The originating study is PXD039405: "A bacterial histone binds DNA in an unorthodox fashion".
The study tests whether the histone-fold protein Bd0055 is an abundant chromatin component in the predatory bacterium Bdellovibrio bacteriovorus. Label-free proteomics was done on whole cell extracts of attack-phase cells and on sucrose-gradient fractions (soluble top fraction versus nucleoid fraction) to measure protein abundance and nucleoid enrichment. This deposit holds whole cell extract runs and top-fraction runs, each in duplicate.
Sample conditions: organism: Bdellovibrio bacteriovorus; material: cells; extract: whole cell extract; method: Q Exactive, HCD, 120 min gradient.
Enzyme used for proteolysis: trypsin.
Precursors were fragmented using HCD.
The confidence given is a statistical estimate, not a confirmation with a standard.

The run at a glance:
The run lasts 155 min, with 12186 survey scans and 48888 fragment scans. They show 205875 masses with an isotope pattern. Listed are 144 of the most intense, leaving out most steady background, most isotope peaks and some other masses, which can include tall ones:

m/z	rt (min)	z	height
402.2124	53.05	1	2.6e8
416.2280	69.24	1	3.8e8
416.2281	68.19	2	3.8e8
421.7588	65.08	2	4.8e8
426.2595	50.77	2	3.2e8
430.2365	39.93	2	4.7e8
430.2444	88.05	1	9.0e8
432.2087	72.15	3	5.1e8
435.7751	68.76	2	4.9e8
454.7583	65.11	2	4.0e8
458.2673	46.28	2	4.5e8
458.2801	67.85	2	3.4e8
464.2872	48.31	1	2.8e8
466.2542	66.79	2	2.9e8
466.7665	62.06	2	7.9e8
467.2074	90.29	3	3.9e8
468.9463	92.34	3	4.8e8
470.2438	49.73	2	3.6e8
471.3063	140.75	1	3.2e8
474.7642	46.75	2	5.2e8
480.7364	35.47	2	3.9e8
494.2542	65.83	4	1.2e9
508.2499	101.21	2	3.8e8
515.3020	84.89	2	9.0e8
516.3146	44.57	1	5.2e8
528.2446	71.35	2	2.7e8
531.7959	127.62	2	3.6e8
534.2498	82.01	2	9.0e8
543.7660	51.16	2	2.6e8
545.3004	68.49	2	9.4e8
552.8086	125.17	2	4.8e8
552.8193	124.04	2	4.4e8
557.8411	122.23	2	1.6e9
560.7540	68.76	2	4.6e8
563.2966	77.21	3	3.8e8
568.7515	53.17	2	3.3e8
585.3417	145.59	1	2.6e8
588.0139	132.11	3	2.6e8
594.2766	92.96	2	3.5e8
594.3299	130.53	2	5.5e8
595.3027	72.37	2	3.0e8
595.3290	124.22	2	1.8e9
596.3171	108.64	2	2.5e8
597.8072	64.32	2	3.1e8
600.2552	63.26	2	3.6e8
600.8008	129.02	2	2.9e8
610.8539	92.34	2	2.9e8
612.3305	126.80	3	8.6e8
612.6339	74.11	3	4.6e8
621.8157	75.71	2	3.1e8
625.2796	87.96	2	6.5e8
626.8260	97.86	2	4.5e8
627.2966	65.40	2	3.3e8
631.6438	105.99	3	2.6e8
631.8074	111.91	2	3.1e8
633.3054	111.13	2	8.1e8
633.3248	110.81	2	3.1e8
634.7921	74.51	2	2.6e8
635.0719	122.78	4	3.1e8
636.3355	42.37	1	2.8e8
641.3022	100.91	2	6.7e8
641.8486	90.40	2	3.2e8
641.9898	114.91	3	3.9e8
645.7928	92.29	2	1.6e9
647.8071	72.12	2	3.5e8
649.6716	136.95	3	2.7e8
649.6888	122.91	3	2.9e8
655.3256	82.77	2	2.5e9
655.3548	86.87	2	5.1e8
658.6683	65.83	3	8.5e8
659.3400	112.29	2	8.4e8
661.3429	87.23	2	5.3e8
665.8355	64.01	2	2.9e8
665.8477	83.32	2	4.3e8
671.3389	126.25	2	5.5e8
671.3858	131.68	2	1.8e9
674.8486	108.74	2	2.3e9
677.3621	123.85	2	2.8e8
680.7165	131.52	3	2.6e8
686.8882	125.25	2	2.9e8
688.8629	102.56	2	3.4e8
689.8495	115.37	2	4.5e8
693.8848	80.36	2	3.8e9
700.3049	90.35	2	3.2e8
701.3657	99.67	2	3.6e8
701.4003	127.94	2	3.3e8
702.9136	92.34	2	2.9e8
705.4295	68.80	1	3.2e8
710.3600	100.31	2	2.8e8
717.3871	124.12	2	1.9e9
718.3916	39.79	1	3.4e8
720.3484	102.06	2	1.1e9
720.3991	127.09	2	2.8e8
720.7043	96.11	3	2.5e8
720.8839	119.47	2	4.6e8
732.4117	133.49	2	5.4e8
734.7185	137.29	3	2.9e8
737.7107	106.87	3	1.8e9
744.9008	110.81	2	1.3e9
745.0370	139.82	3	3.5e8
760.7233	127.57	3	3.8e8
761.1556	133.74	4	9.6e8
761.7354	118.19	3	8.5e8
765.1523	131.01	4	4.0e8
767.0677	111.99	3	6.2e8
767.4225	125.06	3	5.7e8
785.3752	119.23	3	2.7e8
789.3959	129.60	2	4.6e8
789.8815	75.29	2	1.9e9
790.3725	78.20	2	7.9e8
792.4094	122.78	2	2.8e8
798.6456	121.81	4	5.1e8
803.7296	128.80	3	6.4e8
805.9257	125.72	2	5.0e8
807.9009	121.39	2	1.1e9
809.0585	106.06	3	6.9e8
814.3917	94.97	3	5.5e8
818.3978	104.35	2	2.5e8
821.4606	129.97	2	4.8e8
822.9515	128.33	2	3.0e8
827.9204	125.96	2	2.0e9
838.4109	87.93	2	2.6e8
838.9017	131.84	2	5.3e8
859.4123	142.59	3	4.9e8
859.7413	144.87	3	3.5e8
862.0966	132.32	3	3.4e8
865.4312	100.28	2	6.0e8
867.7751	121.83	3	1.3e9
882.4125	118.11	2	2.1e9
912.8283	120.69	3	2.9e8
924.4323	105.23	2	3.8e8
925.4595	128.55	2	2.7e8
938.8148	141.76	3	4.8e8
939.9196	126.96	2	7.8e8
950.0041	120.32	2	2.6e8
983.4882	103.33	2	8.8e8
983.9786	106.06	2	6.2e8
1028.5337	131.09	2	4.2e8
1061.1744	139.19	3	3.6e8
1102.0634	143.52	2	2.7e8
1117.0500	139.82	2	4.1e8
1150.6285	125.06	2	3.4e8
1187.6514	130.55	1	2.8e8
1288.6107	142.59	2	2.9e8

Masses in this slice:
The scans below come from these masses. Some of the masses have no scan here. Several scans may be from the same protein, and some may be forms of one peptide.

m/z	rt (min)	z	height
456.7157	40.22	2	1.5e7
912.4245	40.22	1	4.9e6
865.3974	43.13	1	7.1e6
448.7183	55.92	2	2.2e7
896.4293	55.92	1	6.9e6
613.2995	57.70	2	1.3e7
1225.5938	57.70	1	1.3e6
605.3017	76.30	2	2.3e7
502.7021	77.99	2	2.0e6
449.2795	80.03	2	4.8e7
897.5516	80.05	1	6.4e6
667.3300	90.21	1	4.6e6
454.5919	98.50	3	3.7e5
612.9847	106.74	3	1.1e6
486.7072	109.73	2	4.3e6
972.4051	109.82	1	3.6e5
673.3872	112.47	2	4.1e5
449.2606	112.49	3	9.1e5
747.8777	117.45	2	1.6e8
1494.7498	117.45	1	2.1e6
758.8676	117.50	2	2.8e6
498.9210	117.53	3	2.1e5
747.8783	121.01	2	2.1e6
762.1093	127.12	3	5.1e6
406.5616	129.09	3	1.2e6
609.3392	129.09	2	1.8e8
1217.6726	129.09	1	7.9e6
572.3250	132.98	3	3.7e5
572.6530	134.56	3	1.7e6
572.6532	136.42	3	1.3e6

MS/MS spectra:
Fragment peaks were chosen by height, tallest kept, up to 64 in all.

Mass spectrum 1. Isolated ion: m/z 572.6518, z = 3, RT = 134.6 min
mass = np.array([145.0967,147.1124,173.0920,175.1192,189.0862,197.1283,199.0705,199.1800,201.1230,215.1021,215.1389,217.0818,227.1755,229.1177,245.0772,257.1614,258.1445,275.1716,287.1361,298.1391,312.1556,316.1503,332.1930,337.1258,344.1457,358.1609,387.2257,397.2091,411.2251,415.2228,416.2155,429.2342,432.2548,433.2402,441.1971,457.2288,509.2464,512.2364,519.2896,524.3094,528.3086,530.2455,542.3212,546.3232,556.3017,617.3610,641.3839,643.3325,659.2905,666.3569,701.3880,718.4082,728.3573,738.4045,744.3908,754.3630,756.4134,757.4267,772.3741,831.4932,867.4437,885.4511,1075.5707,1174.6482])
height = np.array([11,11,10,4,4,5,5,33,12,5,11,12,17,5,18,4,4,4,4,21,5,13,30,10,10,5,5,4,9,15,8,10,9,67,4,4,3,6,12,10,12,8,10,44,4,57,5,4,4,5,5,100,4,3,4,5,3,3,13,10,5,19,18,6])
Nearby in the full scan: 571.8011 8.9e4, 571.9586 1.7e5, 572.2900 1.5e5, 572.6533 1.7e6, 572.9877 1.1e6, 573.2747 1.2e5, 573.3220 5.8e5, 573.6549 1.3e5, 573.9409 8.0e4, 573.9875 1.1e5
Potential peptides:
- ILN[+0.9840]TVVDEITAITGQK, 0.95
Protein: Large ribosomal subunit protein uL5 (rplE, Q6MJ25)
Annotation:
m/z 147.1124: y1+
m/z 275.1716: y2+
m/z 332.1930: y3+
m/z 433.2402: y4+
m/z 546.3232: y5+
m/z 617.3610: y6+
m/z 718.4082: y7+
m/z 831.4932: y8+
m/z 1075.5707: y10+
m/z 227.1755: b2+
m/z 542.3212: b5+
m/z 641.3839: b6+
m/z 756.4134: b7+
m/z 885.4511: b8+
m/z 257.1614: y2-H2O+
m/z 258.1445: y2-NH3+
m/z 416.2155: y4-NH3+
m/z 528.3086: y5-H2O+
m/z 701.3880: y7-NH3+
m/z 524.3094: b5-H2O+
m/z 738.4045: b7-H2O+
m/z 867.4437: b8-H2O+
m/z 199.1800: a2+
m/z 145.0967: int TA-CO
m/z 173.0920: int TA
m/z 189.0862: int N[+0.9840]T-CO
m/z 197.1283: int IT-H2O
m/z 199.0705: int N[+0.9840]T-H2O
m/z 201.1230: int TV
m/z 215.1021: int VD
m/z 215.1389: int IT
m/z 217.0818: int N[+0.9840]T
m/z 229.1177: int LN[+0.9840]
m/z 245.0772: int DE
m/z 287.1361: int TGQ
m/z 298.1391: int N[+0.9840]TV-H2O
m/z 316.1503: int N[+0.9840]TV
m/z 344.1457: int VDE
m/z 358.1609: int DEI
m/z 387.2257: int TAIT
m/z 429.2342: int LN[+0.9840]TV
m/z 457.2288: int VDEI

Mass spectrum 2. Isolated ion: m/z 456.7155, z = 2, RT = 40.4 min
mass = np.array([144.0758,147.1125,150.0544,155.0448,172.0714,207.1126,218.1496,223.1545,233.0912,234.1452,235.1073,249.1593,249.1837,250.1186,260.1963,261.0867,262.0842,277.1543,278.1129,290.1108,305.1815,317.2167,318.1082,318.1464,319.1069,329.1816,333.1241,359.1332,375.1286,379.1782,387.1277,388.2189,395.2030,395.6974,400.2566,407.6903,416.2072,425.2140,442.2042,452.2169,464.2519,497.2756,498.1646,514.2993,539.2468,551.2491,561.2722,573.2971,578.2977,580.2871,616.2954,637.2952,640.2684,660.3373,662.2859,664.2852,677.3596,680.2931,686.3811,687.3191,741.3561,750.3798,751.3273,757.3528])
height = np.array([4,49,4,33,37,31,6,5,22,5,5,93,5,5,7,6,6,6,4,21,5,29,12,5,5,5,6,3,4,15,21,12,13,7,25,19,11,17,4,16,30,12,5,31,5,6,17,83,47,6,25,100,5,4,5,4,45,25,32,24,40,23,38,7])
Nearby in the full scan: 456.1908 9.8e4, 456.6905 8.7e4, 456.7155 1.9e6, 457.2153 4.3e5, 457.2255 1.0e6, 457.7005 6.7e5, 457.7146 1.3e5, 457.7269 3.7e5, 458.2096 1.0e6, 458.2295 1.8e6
Potential peptides:
- GNYNM[+15.9949]GLK, 0.99
Protein: Large ribosomal subunit protein uL5 (rplE, Q6MJ25)
Annotation:
m/z 147.1125: y1+
m/z 260.1963: y2+
m/z 317.2167: y3+
m/z 464.2519: y4+
m/z 578.2977: y5+
m/z 741.3561: y6+
m/z 172.0714: b2+
m/z 400.2566: y4-CH4SO+
m/z 514.2993: y5-CH4SO+
m/z 561.2722: y5-NH3+
m/z 677.3596: y6-CH4SO+
m/z 155.0448: b2-NH3+
m/z 318.1082: b3-NH3+
m/z 144.0758: a2+
m/z 318.1464: int M[+15.9949]GL
m/z 319.1069: int NM[+15.9949]G
Apparently also in the isolation window: YLGQM[+15.9949]ASK (2+), giving y2+ 234.1452, b2+ 277.1543, y3+ 305.1815, y4+ 452.2169, y6+ 637.2952, y7+ 750.3798

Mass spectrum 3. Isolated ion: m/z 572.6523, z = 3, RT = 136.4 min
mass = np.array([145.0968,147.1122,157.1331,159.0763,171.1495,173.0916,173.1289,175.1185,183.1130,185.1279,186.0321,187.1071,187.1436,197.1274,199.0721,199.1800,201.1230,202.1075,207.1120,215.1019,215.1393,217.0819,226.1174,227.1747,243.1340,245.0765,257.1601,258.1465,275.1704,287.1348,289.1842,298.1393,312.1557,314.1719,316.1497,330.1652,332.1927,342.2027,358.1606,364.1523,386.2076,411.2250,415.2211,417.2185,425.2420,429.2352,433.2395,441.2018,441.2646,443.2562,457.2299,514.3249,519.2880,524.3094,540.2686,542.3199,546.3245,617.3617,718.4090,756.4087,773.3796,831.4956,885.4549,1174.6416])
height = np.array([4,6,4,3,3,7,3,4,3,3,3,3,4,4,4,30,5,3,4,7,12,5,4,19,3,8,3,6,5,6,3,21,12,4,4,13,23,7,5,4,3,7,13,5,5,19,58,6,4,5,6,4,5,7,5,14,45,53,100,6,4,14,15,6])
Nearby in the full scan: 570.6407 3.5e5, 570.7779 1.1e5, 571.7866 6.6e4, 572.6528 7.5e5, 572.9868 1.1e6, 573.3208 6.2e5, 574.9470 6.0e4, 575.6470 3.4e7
The same precursor as scan 1, but 2 min later. Shared peaks include that scan's y1+, y2+, y3+, y4+, y5+, y6+, y7+ and y8+.
Potential peptides:
- ILN[+0.9840]TVVDEITAITGQK, 0.99
Protein: Large ribosomal subunit protein uL5 (rplE, Q6MJ25)
Annotation:
m/z 147.1122: y1+
m/z 275.1704: y2+
m/z 332.1927: y3+
m/z 433.2395: y4+
m/z 546.3245: y5+
m/z 617.3617: y6+
m/z 718.4090: y7+
m/z 831.4956: y8+
m/z 1174.6416: y11+
m/z 227.1747: b2+
m/z 342.2027: b3+
m/z 443.2562: b4+
m/z 542.3199: b5+
m/z 756.4087: b7+
m/z 885.4549: b8+
m/z 257.1601: y2-H2O+
m/z 258.1465: y2-NH3+
m/z 425.2420: b4-H2O+
m/z 524.3094: b5-H2O+
m/z 199.1800: a2+
m/z 514.3249: a5+
m/z 145.0968: int TA-CO
m/z 157.1331: int AI-CO
m/z 159.0763: int TG
m/z 173.0916: int TA
m/z 173.1289: int TV-CO
m/z 183.1130: int TV-H2O
m/z 185.1279: int AI
m/z 187.1071: int VD-CO
m/z 187.1436: int IT-CO
m/z 197.1274: int IT-H2O
m/z 199.0721: int N[+0.9840]T-H2O
m/z 201.1230: int TV
m/z 215.1019: int VD
m/z 215.1393: int IT
m/z 217.0819: int N[+0.9840]T
m/z 243.1340: int EI
m/z 245.0765: int DE
m/z 287.1348: int TGQ
m/z 298.1393: int N[+0.9840]TV-H2O
m/z 312.1557: int LN[+0.9840]T-H2O
m/z 314.1719: int VVD
m/z 316.1497: int N[+0.9840]TV
m/z 330.1652: int LN[+0.9840]T
m/z 358.1606: int DEI
m/z 415.2211: int N[+0.9840]TVV
m/z 429.2352: int LN[+0.9840]TV
m/z 457.2299: int VDEI

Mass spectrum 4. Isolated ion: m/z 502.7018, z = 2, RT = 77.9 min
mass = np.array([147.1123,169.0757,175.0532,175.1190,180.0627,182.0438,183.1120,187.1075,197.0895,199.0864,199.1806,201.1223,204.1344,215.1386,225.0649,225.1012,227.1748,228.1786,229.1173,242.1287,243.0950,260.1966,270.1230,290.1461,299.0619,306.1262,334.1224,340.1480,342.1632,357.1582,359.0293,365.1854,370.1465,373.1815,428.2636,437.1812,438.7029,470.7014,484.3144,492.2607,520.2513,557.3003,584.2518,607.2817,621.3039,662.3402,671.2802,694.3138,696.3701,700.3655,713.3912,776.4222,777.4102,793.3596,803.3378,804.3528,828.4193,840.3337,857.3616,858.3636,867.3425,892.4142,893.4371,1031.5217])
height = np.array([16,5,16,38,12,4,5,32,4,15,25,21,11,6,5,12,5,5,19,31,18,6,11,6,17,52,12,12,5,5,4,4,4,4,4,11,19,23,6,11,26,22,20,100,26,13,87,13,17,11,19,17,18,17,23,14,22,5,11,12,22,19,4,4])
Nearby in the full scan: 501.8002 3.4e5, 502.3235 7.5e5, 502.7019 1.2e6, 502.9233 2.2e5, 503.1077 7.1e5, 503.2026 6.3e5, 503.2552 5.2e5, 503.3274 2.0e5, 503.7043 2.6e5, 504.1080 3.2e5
Potential peptides:
- M[+15.9949]WSFM[+15.9949]DR, 0.99
Protein: Large ribosomal subunit protein uL5 (rplE, Q6MJ25)
Annotation:
m/z 175.1190: y1+
m/z 290.1461: y2+
m/z 437.1812: y3+
m/z 584.2518: y4+
m/z 671.2802: y5+
m/z 857.3616: y6+
m/z 334.1224: b2+
m/z 373.1815: y3-CH4SO+
m/z 520.2513: y4-CH4SO+
m/z 607.2817: y5-CH4SO+
m/z 793.3596: y6-CH4SO+
m/z 840.3337: y6-NH3+
m/z 270.1230: b2-CH4SO+
m/z 357.1582: b3-CH4SO+
m/z 306.1262: a2+
m/z 470.7014: parent-CH4SO++
m/z 858.3636: y6+ isotope

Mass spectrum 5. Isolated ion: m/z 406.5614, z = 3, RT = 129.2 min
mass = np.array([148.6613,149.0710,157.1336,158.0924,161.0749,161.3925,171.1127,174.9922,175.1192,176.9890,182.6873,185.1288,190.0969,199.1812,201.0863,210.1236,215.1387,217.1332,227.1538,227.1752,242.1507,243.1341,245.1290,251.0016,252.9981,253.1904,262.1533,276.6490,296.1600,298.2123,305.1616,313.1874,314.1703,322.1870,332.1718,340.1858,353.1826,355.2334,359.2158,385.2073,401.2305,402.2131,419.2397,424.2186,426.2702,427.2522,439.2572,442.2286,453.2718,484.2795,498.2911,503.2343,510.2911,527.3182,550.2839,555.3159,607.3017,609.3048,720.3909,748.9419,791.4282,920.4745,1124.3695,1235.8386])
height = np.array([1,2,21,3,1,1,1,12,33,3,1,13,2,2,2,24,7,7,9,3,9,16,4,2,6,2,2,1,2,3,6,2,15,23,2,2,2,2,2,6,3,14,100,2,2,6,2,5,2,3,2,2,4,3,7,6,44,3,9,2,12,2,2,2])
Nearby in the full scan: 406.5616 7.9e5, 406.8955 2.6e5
Potential peptides:
- ALLEALGMPFR, 0.99
Protein: Large ribosomal subunit protein uL5 (rplE, Q6MJ25)
Annotation:
m/z 175.1192: y1+
m/z 322.1870: y2+
m/z 419.2397: y3+
m/z 210.1236: y3++
m/z 550.2839: y4+
m/z 607.3017: y5+
m/z 720.3909: y6+
m/z 791.4282: y7+
m/z 920.4745: y8+
m/z 185.1288: b2+
m/z 298.2123: b3+
m/z 427.2522: b4+
m/z 498.2911: b5+
m/z 158.0924: y1-NH3+
m/z 305.1616: y2-NH3+
m/z 401.2305: y3-H2O+
m/z 402.2131: y3-NH3+
m/z 157.1336: a2+
m/z 171.1127: int LG
m/z 199.1812: int LL-CO
m/z 201.0863: int EA
m/z 215.1387: int LE-CO
m/z 217.1332: int PF-CO
m/z 227.1752: int LL
m/z 242.1507: int ALG
m/z 243.1341: int LE
m/z 245.1290: int PF
m/z 296.1600: int LEA-H2O
m/z 314.1703: int LEA

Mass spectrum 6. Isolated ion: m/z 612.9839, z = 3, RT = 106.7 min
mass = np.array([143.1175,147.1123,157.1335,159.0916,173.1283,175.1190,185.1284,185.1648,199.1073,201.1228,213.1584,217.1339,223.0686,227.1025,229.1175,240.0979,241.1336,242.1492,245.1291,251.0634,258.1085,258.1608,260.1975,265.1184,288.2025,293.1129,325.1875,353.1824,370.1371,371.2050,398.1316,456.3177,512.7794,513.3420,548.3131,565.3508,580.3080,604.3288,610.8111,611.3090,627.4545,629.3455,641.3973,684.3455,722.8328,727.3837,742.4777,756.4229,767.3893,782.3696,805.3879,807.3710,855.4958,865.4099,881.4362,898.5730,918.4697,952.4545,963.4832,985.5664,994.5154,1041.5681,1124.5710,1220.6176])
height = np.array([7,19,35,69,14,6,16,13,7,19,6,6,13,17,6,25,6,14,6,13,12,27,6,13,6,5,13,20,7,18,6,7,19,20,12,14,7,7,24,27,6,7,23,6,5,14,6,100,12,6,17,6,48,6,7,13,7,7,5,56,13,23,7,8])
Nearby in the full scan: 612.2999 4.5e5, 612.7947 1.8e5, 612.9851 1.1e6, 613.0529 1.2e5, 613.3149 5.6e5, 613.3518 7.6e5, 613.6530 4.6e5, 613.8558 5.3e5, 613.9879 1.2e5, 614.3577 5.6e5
Potential peptides:
- EQIVFPEINYDKVDK, 0.99
Protein: Large ribosomal subunit protein uL5 (rplE, Q6MJ25)
Annotation:
m/z 147.1123: y1+
m/z 604.3288: y5+
m/z 767.3893: y6+
m/z 881.4362: y7+
m/z 994.5154: y8+
m/z 1220.6176: y10+
m/z 610.8111: y10++
m/z 684.3455: y11++
m/z 258.1085: b2+
m/z 240.0979: b2-H2O+
m/z 353.1824: b3-H2O+
m/z 611.3090: y10++ isotope

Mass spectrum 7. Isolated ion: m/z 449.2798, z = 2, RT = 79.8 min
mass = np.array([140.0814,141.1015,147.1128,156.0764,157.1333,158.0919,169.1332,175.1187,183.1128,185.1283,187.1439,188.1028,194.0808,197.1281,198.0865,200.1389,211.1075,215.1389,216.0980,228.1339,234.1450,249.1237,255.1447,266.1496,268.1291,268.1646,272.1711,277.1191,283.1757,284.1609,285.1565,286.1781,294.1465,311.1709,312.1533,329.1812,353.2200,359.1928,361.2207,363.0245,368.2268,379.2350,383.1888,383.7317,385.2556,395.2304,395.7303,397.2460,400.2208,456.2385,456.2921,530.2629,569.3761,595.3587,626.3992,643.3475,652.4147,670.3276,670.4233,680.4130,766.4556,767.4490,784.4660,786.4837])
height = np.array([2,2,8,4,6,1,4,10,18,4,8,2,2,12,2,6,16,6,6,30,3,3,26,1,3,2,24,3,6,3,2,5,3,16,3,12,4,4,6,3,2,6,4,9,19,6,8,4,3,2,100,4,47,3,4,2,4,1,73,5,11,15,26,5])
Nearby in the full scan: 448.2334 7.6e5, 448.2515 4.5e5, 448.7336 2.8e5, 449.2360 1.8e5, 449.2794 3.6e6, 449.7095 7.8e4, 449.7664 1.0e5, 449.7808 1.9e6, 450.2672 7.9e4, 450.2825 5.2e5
Potential peptides:
- LNTLALPR, 0.99
Protein: Large ribosomal subunit protein uL5 (rplE, Q6MJ25)
Annotation:
m/z 175.1187: y1+
m/z 272.1711: y2+
m/z 385.2556: y3+
m/z 456.2921: y4+
m/z 569.3761: y5+
m/z 670.4233: y6+
m/z 784.4660: y7+
m/z 228.1339: b2+
m/z 329.1812: b3+
m/z 158.0919: y1-NH3+
m/z 255.1447: y2-NH3+
m/z 368.2268: y3-NH3+
m/z 652.4147: y6-H2O+
m/z 766.4556: y7-H2O+
m/z 383.7317: y7-H2O++
m/z 211.1075: b2-NH3+
m/z 311.1709: b3-H2O+
m/z 312.1533: b3-NH3+
m/z 200.1389: a2+
m/z 157.1333: int LA-CO
m/z 185.1283: int LA
m/z 187.1439: int TL-CO
m/z 188.1028: int NT-CO
m/z 197.1281: int TL-H2O
m/z 198.0865: int NT-H2O
m/z 215.1389: int TL
m/z 216.0980: int NT
m/z 268.1646: int TLA-H2O
m/z 286.1781: int TLA
m/z 400.2208: int NTLA

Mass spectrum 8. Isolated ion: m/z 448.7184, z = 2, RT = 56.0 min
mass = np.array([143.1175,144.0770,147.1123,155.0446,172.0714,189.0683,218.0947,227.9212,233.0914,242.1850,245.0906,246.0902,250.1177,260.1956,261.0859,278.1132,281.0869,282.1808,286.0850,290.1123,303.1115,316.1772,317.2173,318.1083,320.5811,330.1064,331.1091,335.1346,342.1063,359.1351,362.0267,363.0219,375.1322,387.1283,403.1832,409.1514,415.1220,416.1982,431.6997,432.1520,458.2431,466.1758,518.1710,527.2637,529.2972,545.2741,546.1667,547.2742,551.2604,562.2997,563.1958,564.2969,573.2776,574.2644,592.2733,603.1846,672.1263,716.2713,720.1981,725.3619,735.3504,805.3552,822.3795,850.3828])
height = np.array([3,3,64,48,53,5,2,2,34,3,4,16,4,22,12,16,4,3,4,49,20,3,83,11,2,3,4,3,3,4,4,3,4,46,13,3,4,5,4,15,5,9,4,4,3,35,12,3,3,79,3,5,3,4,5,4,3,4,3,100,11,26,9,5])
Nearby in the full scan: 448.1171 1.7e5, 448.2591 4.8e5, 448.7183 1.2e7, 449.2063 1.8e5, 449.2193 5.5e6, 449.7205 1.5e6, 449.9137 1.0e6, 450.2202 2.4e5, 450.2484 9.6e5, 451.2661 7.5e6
Relative to scan 2, this peptide measures about 15.99 Da lighter. Shared peaks include scan 2's b2+, y1+, y2+ and y3+. Moved by the same mass: scan 2's y5+ to 562.2997, y6+ to 725.3619.
Potential peptides:
- GNYNMGLK, 0.99
Protein: Large ribosomal subunit protein uL5 (rplE, Q6MJ25)
Annotation:
m/z 147.1123: y1+
m/z 260.1956: y2+
m/z 317.2173: y3+
m/z 562.2997: y5+
m/z 725.3619: y6+
m/z 172.0714: b2+
m/z 335.1346: b3+
m/z 242.1850: y2-H2O+
m/z 545.2741: y5-NH3+
m/z 822.3795: y7-NH3+
m/z 155.0446: b2-NH3+
m/z 318.1083: b3-NH3+
m/z 432.1520: b4-NH3+
m/z 563.1958: b5-NH3+
m/z 144.0770: a2+
m/z 189.0683: int MG
m/z 218.0947: int NM-CO
m/z 246.0902: int NM
m/z 250.1177: int NY-CO
m/z 278.1132: int NY
m/z 303.1115: int NMG
m/z 409.1514: int YNM
m/z 416.1982: int NMGL
m/z 466.1758: int YNMG

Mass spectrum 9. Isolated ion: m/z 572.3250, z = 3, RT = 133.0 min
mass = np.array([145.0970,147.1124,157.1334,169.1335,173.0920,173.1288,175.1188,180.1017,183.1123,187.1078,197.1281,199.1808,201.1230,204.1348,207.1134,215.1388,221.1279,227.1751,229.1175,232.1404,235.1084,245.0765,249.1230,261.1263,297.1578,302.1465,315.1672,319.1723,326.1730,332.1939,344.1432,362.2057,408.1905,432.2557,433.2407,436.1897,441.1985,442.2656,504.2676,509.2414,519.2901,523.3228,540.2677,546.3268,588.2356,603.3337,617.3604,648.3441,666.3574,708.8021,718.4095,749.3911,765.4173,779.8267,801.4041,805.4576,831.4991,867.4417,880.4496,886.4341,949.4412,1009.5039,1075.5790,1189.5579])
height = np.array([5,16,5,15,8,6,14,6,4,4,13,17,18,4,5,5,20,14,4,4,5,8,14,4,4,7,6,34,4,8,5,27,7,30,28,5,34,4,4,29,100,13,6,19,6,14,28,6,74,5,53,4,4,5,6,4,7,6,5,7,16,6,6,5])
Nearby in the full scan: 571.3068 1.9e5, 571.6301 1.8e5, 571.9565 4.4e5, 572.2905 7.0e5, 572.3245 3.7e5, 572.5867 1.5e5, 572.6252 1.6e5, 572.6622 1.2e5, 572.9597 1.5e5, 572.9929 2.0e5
Compared with scan 1, this peptide measures about 0.98 Da lighter. Recurring here: scan 1's y1+, y3+, y4+, y5+, y6+, y7+, y8+ and y10+.
Potential peptides:
- ILNTVVDEITAITGQK, 0.99
Protein: Large ribosomal subunit protein uL5 (rplE, Q6MJ25)
Annotation:
m/z 147.1124: y1+
m/z 332.1939: y3+
m/z 433.2407: y4+
m/z 546.3268: y5+
m/z 617.3604: y6+
m/z 718.4095: y7+
m/z 831.4991: y8+
m/z 1075.5790: y10+
m/z 227.1751: b2+
m/z 442.2656: b4+
m/z 315.1672: y3-NH3+
m/z 523.3228: b5-H2O+
m/z 867.4417: b8-NH3+
m/z 199.1808: a2+
m/z 344.1432: int VDE

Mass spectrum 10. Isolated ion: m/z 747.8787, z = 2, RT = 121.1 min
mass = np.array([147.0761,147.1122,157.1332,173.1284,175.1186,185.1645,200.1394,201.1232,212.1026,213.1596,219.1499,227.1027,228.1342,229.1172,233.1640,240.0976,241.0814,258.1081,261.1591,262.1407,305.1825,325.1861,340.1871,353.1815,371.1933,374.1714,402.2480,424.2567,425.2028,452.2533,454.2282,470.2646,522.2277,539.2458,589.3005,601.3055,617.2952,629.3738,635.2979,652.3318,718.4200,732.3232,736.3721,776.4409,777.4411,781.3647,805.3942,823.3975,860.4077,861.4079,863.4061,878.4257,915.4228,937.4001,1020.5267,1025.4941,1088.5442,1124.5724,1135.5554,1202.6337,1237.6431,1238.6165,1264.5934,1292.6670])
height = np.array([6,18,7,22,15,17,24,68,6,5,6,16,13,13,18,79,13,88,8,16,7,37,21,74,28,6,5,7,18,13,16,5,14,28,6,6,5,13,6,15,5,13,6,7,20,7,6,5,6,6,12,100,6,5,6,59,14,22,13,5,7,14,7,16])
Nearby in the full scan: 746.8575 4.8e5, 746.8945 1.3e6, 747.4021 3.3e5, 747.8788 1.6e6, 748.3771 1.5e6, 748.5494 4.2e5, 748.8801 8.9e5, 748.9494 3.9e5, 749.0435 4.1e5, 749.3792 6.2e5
Against scan 6, this peptide measures about 342.19 Da lighter. Shared peaks include that scan's b2+ and y1+. Moved by the same mass: scan 6's y5+ to 262.1407 (y2+ here), y6+ to 425.2028 (y3+ here), y7+ to 539.2458 (y4+ here), y8+ to 652.3318 (y5+ here), y10+ to 878.4257 (y7+ here).
Potential peptides:
- EQIVFPEINYDK, 0.99
Protein: Large ribosomal subunit protein uL5 (rplE, Q6MJ25)
Annotation:
m/z 147.1122: y1+
m/z 262.1407: y2+
m/z 425.2028: y3+
m/z 539.2458: y4+
m/z 652.3318: y5+
m/z 781.3647: y6+
m/z 878.4257: y7+
m/z 1025.4941: y8+
m/z 1124.5724: y9+
m/z 1237.6431: y10+
m/z 258.1081: b2+
m/z 371.1933: b3+
m/z 470.2646: b4+
m/z 522.2277: y4-NH3+
m/z 635.2979: y5-NH3+
m/z 860.4077: y7-H2O+
m/z 861.4079: y7-NH3+
m/z 240.0976: b2-H2O+
m/z 241.0814: b2-NH3+
m/z 353.1815: b3-H2O+
m/z 452.2533: b4-H2O+
m/z 185.1645: int IV-CO
m/z 200.1394: int IN-CO
m/z 213.1596: int IV
m/z 227.1027: int PE
m/z 228.1342: int IN
m/z 340.1871: int PEI
m/z 374.1714: int FPE
m/z 454.2282: int PEIN
m/z 617.2952: int PEINY
m/z 732.3232: int PEINYD

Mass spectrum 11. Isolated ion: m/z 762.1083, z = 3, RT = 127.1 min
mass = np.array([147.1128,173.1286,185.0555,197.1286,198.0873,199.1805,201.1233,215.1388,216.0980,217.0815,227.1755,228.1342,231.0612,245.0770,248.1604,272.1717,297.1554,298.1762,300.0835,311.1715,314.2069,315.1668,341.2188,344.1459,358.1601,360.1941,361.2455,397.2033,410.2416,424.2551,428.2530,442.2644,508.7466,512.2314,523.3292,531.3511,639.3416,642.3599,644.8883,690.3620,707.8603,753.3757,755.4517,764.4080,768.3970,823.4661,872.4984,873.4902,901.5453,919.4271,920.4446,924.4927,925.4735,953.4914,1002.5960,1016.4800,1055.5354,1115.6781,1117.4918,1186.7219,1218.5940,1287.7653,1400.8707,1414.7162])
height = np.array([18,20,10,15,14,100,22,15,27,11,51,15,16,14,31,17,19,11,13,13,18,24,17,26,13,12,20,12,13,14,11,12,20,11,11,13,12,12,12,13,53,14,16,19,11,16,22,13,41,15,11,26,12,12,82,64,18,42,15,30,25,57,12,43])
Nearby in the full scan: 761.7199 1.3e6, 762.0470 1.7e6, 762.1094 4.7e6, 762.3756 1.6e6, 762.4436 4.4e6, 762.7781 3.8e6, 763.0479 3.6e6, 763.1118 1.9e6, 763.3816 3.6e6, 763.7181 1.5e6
Compared with scan 9, this peptide measures about 569.35 Da heavier. The peaks in common include that scan's b2+, b4+ and y1+. Shifted by that mass: that scan's y3+ to 901.5453 (y8+ here), y4+ to 1002.5960 (y9+ here), y5+ to 1115.6781 (y10+ here), y6+ to 1186.7219 (y11+ here), y7+ to 1287.7653 (y12+ here).
Potential peptides:
- ILNTVVDEITAITGQK[+57.0215]AVITK, 0.70
- another sequence or form, 0.30
Protein: Large ribosomal subunit protein uL5 (rplE, Q6MJ25), if the peptide is right
Annotation:
m/z 147.1128: y1+
m/z 248.1604: y2+
m/z 361.2455: y3+
m/z 531.3511: y5+
m/z 901.5453: y8+
m/z 1002.5960: y9+
m/z 1115.6781: y10+
m/z 1186.7219: y11+
m/z 1287.7653: y12+
m/z 872.4984: y16++
m/z 227.1755: b2+
m/z 341.2188: b3+
m/z 442.2644: b4+
m/z 424.2551: b4-H2O+
m/z 523.3292: b5-H2O+
m/z 199.1805: a2+
m/z 173.1286: int TV-CO
m/z 197.1286: int IT-H2O
m/z 198.0873: int NT-H2O
m/z 201.1233: int TV
m/z 215.1388: int IT
m/z 216.0980: int NT
m/z 217.0815: int DE-CO
m/z 228.1342: int LN
m/z 245.0770: int DE
m/z 297.1554: int NTV-H2O
m/z 314.2069: int VIT
m/z 315.1668: int NTV
m/z 344.1459: int VDE
m/z 358.1601: int DEI
m/z 428.2530: int LNTV

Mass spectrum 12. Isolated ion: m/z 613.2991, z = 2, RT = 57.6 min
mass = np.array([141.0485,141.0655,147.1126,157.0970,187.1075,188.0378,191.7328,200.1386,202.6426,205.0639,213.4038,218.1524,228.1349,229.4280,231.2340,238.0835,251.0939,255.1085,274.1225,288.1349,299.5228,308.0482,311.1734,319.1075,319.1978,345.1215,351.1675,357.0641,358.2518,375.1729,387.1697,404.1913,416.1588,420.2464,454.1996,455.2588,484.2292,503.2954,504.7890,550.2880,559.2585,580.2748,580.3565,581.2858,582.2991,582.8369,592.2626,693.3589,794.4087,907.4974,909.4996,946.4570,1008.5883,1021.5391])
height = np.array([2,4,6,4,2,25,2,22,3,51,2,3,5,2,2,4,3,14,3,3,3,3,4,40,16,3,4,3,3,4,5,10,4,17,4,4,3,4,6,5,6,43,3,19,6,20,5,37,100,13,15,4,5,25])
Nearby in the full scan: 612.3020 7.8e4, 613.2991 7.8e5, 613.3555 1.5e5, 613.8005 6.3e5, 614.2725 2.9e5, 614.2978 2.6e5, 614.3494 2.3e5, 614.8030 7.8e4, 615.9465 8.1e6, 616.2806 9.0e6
Potential peptides:
- GM[+15.9949]NITIC[+57.0215]TTAK, 0.99
Protein: Large ribosomal subunit protein uL5 (rplE, Q6MJ25)
Annotation:
m/z 147.1126: y1+
m/z 218.1524: y2+
m/z 319.1978: y3+
m/z 420.2464: y4+
m/z 580.2748: y5+
m/z 693.3589: y6+
m/z 794.4087: y7+
m/z 907.4974: y8+
m/z 1021.5391: y9+
m/z 205.0639: b2+
m/z 319.1075: b3+
m/z 200.1386: y2-H2O+
m/z 141.0655: b2-CH4SO+
m/z 255.1085: b3-CH4SO+
m/z 228.1349: int NI
m/z 274.1225: int IC[+57.0215]
m/z 375.1729: int M[+15.9949]NI

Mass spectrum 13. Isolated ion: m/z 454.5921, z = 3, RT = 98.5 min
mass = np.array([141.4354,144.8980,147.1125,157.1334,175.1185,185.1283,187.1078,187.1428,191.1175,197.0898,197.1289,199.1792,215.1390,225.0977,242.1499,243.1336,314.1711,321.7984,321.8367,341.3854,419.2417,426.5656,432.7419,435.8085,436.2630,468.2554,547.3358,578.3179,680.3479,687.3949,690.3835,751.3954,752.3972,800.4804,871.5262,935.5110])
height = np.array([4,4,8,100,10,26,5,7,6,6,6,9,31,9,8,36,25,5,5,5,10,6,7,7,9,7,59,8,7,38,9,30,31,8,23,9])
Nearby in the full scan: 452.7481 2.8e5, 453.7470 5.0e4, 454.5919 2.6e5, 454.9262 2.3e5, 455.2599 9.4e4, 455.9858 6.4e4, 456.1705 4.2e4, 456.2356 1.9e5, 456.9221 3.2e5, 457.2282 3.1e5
Against scan 5, the neutral mass is about 144.09 Da heavier. Recurring here: that scan's b2+. Moved by the same mass: that scan's y5+ to 751.3954 (y6+ here), y7+ to 935.5110 (y8+ here).
Potential peptides:
- ALLEALGM[+15.9949]PFRK, 0.99
Protein: Large ribosomal subunit protein uL5 (rplE, Q6MJ25)
Annotation:
m/z 147.1125: y1+
m/z 547.3358: y4+
m/z 751.3954: y6+
m/z 432.7419: y7++
m/z 935.5110: y8+
m/z 468.2554: y8++
m/z 185.1283: b2+
m/z 687.3949: y6-CH4SO+
m/z 800.4804: y7-CH4SO+
m/z 436.2630: y8-CH4SO++
m/z 157.1334: a2+
m/z 215.1390: int LE-CO
m/z 242.1499: int ALG
m/z 243.1336: int LE
m/z 314.1711: int LEA

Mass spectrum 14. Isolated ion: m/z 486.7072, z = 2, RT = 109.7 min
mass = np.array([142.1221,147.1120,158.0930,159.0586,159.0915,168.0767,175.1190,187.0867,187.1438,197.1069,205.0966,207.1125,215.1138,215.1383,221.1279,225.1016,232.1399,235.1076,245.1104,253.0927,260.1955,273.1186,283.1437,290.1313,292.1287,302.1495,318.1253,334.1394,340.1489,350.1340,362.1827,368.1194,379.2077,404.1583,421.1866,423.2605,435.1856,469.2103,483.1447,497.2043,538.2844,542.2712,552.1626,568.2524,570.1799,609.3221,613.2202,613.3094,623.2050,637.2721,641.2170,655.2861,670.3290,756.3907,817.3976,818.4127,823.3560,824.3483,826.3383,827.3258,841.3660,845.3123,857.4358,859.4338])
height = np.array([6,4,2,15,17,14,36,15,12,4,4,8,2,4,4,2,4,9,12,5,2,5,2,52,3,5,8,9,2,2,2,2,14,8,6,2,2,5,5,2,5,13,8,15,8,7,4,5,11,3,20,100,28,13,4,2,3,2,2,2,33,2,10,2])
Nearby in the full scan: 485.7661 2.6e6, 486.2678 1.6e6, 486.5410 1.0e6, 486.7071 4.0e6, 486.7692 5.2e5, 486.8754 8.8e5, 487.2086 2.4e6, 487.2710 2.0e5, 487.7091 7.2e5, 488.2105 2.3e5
Potential peptides:
- MWSFMDR, 0.99
Protein: Large ribosomal subunit protein uL5 (rplE, Q6MJ25)
Annotation:
m/z 175.1190: y1+
m/z 421.1866: y3+
m/z 568.2524: y4+
m/z 655.2861: y5+
m/z 841.3660: y6+
m/z 318.1253: b2+
m/z 158.0930: y1-NH3+
m/z 273.1186: y2-NH3+
m/z 404.1583: y3-NH3+
m/z 637.2721: y5-H2O+
m/z 823.3560: y6-H2O+
m/z 290.1313: a2+
m/z 207.1125: int SF-CO
m/z 235.1076: int SF
m/z 159.0915: immonium W
Apparently also in the isolation window: ITFADYIK (2+), giving y1+ 147.1120, b2+ 215.1383, y2+ 260.1955, y3+ 423.2605, y4+ 538.2844, y5+ 609.3221, y6+ 756.3907, y7+ 857.4358

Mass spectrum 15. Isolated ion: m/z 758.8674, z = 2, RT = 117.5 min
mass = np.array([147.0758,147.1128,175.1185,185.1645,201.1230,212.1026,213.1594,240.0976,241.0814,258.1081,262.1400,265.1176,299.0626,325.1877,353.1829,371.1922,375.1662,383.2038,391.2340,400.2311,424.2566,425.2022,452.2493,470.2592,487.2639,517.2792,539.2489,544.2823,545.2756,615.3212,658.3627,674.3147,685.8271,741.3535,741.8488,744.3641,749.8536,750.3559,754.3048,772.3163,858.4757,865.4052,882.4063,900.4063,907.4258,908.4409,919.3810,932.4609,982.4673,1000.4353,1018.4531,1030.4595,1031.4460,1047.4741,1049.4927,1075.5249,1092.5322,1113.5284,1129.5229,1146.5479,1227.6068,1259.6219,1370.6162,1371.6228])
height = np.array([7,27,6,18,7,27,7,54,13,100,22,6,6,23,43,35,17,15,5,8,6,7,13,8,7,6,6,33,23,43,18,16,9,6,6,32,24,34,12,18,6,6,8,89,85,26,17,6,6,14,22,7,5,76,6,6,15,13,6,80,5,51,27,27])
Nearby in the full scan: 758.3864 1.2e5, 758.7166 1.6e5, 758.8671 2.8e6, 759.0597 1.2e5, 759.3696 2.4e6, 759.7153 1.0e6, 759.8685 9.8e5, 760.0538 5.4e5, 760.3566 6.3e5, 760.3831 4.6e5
Relative to scan 10, the neutral mass is about 21.98 Da heavier. The peaks in common include that scan's b2+, b3+, b4+, y1+, y2+, y3+ and y4+. Shifted by that mass: scan 10's y7+ to 900.4063, y8+ to 1047.4741, y9+ to 1146.5479, y10+ to 1259.6219.
Potential peptides:
- EQIVFPEINYDK and a sodium ion in place of a proton (+21.982 Da), position not fixed by the fragments, 0.90
Protein: Large ribosomal subunit protein uL5 (rplE, Q6MJ25)
Annotation:
m/z 147.1128: y1+
m/z 262.1400: y2+
m/z 425.2022: y3+
m/z 539.2489: y4+
m/z 900.4063: y7+
m/z 1047.4741: y8+
m/z 1146.5479: y9+
m/z 1259.6219: y10+
m/z 258.1081: b2+
m/z 371.1922: b3+
m/z 470.2592: b4+
m/z 865.4052: b7+
m/z 1092.5322: b9+
m/z 1370.6162: b11+
m/z 1129.5229: y9-NH3+
m/z 685.8271: y11-NH3++
m/z 240.0976: b2-H2O+
m/z 241.0814: b2-NH3+
m/z 353.1829: b3-H2O+
m/z 452.2493: b4-H2O+
m/z 750.3559: parent-NH3++
m/z 185.1645: int IV-CO
m/z 213.1594: int IV
m/z 265.1176: int E[+21.9819]I
m/z 754.3048: int PE[+21.9819]INYD
m/z 1371.6228: b11+ isotope

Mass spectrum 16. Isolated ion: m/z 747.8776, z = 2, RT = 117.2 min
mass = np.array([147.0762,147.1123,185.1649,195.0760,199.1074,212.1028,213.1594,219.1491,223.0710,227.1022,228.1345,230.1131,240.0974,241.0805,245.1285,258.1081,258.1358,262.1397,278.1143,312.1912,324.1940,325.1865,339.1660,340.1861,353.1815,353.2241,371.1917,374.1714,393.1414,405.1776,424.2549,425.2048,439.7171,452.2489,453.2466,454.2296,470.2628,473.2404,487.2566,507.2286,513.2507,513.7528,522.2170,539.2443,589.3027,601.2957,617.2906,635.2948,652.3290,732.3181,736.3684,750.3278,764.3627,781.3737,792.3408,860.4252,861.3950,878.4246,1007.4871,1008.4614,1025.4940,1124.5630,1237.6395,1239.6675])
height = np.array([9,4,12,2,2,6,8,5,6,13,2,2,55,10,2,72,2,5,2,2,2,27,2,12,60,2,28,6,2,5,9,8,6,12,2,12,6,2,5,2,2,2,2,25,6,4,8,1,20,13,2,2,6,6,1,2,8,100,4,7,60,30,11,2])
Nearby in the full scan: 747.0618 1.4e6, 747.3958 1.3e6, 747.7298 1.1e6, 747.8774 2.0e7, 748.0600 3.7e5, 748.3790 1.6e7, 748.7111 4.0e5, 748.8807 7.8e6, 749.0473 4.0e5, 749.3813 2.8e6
The same precursor as scan 10, but 4 min earlier. The peaks in common include scan 10's y3+, y4+, y5+, y6+, y7+, y8+, y9+ and y10+.
Potential peptides:
- EQIVFPEINYDK, 0.99
Protein: Large ribosomal subunit protein uL5 (rplE, Q6MJ25)
Annotation:
m/z 147.1123: y1+
m/z 262.1397: y2+
m/z 425.2048: y3+
m/z 539.2443: y4+
m/z 652.3290: y5+
m/z 781.3737: y6+
m/z 878.4246: y7+
m/z 439.7171: y7++
m/z 1025.4940: y8+
m/z 513.2507: y8++
m/z 1124.5630: y9+
m/z 1237.6395: y10+
m/z 258.1081: b2+
m/z 371.1917: b3+
m/z 470.2628: b4+
m/z 522.2170: y4-NH3+
m/z 861.3950: y7-NH3+
m/z 1007.4871: y8-H2O+
m/z 1008.4614: y8-NH3+
m/z 240.0974: b2-H2O+
m/z 241.0805: b2-NH3+
m/z 353.1815: b3-H2O+
m/z 452.2489: b4-H2O+
m/z 230.1131: a2+
m/z 185.1649: int IV-CO
m/z 199.1074: int PE-CO
m/z 213.1594: int IV
m/z 227.1022: int PE
m/z 228.1345: int IN
m/z 245.1285: int FP
m/z 278.1143: int NY
m/z 340.1861: int PEI
m/z 374.1714: int FPE
m/z 393.1414: int NYD
m/z 454.2296: int PEIN
m/z 473.2404: int VFPE
m/z 487.2566: int FPEI
m/z 617.2906: int PEINY
m/z 732.3181: int PEINYD
m/z 513.7528: y8++ isotope

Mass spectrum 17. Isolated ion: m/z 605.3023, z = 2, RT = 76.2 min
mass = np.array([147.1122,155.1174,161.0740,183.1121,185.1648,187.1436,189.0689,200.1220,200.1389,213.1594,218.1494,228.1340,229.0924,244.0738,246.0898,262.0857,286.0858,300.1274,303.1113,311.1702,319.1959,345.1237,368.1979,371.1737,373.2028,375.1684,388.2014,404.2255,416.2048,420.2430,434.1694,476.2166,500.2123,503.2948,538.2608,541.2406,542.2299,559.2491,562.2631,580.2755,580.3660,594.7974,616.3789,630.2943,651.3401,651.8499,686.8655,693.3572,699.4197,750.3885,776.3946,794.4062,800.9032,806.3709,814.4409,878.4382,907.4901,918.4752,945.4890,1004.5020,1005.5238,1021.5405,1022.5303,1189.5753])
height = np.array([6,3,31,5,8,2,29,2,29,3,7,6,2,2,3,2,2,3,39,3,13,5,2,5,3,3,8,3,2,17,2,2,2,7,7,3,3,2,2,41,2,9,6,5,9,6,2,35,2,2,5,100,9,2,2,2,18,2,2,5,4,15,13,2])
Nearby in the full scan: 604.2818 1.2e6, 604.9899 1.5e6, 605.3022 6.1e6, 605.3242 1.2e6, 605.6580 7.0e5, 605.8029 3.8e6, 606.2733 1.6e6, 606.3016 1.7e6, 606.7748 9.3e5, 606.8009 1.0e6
Relative to scan 12, this peptide measures about 15.99 Da lighter. The peaks in common include scan 12's y2+, y3+, y4+, y5+, y6+, y7+, y8+ and y9+. Shifted by that mass: scan 12's b2+ to 189.0689, b3+ to 303.1113.
Potential peptides:
- GMNITIC[+57.0215]TTAK, 0.99
Protein: Large ribosomal subunit protein uL5 (rplE, Q6MJ25)
Annotation:
m/z 147.1122: y1+
m/z 218.1494: y2+
m/z 319.1959: y3+
m/z 420.2430: y4+
m/z 580.2755: y5+
m/z 693.3572: y6+
m/z 794.4062: y7+
m/z 907.4901: y8+
m/z 1021.5405: y9+
m/z 189.0689: b2+
m/z 303.1113: b3+
m/z 200.1389: y2-H2O+
m/z 562.2631: y5-H2O+
m/z 776.3946: y7-H2O+
m/z 1004.5020: y9-NH3+
m/z 286.0858: b3-NH3+
m/z 500.2123: b5-NH3+
m/z 161.0740: a2+
m/z 228.1340: int NI
m/z 244.0738: int C[+57.0215]T-H2O
m/z 246.0898: int MN
m/z 262.0857: int C[+57.0215]T
m/z 375.1684: int TIC[+57.0215]
m/z 434.1694: int C[+57.0215]TTA
m/z 476.2166: int TIC[+57.0215]T

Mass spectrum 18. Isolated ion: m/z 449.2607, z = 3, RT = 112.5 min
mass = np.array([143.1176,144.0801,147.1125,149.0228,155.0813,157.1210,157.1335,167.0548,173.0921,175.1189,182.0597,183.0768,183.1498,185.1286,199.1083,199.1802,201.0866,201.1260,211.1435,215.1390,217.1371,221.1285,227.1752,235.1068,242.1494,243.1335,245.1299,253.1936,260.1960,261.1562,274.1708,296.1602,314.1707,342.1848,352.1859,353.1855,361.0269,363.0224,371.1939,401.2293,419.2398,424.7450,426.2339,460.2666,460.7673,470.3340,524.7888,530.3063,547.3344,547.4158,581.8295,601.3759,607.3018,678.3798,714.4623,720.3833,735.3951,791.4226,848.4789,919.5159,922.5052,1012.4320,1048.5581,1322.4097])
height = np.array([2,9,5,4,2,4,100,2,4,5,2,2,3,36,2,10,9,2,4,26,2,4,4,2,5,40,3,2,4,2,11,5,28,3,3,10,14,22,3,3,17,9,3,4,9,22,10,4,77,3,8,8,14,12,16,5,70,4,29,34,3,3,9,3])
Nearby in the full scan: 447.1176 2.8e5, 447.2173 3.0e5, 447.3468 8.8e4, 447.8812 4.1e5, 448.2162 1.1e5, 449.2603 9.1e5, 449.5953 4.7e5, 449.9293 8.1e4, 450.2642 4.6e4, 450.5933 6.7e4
Relative to scan 13, the neutral mass is about 15.99 Da lighter. Recurring here: that scan's b2+, y1+ and y4+. Moved by the same mass, divided by the ion's charge: that scan's y6+ to 735.3951, y7++ to 424.7450, y8+ to 919.5159, y8++ to 460.2666.
Potential peptides:
- ALLEALGMPFRK, 0.99
Protein: Large ribosomal subunit protein uL5 (rplE, Q6MJ25)
Annotation:
m/z 147.1125: y1+
m/z 547.3344: y4+
m/z 274.1708: y4++
m/z 678.3798: y5+
m/z 735.3951: y6+
m/z 848.4789: y7+
m/z 424.7450: y7++
m/z 919.5159: y8+
m/z 460.2666: y8++
m/z 1048.5581: y9+
m/z 524.7888: y9++
m/z 185.1286: b2+
m/z 530.3063: y4-NH3+
m/z 157.1335: a2+
m/z 173.0921: int EA-CO
m/z 183.0768: int EA-H2O
m/z 199.1802: int LL-CO
m/z 201.0866: int EA
m/z 215.1390: int LE-CO
m/z 227.1752: int LL
m/z 242.1494: int ALG
m/z 243.1335: int LE
m/z 245.1299: int PF
m/z 296.1602: int LEA-H2O
m/z 314.1707: int LEA
m/z 371.1939: int EALG
m/z 401.2293: int PFR

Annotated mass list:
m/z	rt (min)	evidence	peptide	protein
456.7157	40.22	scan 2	GNYNM[+15.9949]GLK	rplE
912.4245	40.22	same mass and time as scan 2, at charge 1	GNYNM[+15.9949]GLK	rplE
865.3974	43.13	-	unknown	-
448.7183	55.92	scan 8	GNYNMGLK	rplE
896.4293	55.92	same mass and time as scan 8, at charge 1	GNYNMGLK	rplE
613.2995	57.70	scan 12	GM[+15.9949]NITIC[+57.0215]TTAK	rplE
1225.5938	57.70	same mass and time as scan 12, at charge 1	GM[+15.9949]NITIC[+57.0215]TTAK	rplE
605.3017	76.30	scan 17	GMNITIC[+57.0215]TTAK	rplE
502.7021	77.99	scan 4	M[+15.9949]WSFM[+15.9949]DR	rplE
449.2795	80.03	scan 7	LNTLALPR	rplE
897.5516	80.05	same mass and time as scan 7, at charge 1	LNTLALPR	rplE
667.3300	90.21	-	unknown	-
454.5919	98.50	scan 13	ALLEALGM[+15.9949]PFRK	rplE
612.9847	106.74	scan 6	EQIVFPEINYDKVDK	rplE
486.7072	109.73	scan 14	MWSFMDR	rplE
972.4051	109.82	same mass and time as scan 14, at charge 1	MWSFMDR	rplE
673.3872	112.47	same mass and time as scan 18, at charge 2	ALLEALGMPFRK	rplE
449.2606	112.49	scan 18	ALLEALGMPFRK	rplE
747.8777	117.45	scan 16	EQIVFPEINYDK	rplE
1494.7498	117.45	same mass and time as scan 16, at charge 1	EQIVFPEINYDK	rplE
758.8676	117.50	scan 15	EQIVFPEINYDK plus a sodium ion in place of a proton (+21.982 Da), site not determined	rplE
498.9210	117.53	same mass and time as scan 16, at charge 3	EQIVFPEINYDK	rplE
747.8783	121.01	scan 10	EQIVFPEINYDK	rplE
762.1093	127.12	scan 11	ILNTVVDEITAITGQK[+57.0215]AVITK (uncertain)	rplE, if the peptide is right
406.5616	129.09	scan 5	ALLEALGMPFR	rplE
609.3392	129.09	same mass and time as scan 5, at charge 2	ALLEALGMPFR	rplE
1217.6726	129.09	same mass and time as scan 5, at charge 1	ALLEALGMPFR	rplE
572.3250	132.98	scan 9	ILNTVVDEITAITGQK	rplE
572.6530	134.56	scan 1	ILN[+0.9840]TVVDEITAITGQK	rplE
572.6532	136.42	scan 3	ILN[+0.9840]TVVDEITAITGQK	rplE

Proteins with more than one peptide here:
- Scans 1, 2, 3, 4, 5, 6, 7, 8, 9, 10, 12, 13, 14, 15, 16, 17 and 18: 9 peptides of Large ribosomal subunit protein uL5 (rplE, Q6MJ25). These scans cover residues 49-64, 96-110, 126-148, 151-161 and 168-179 of its 179 residues. Scan 11 may belong here too.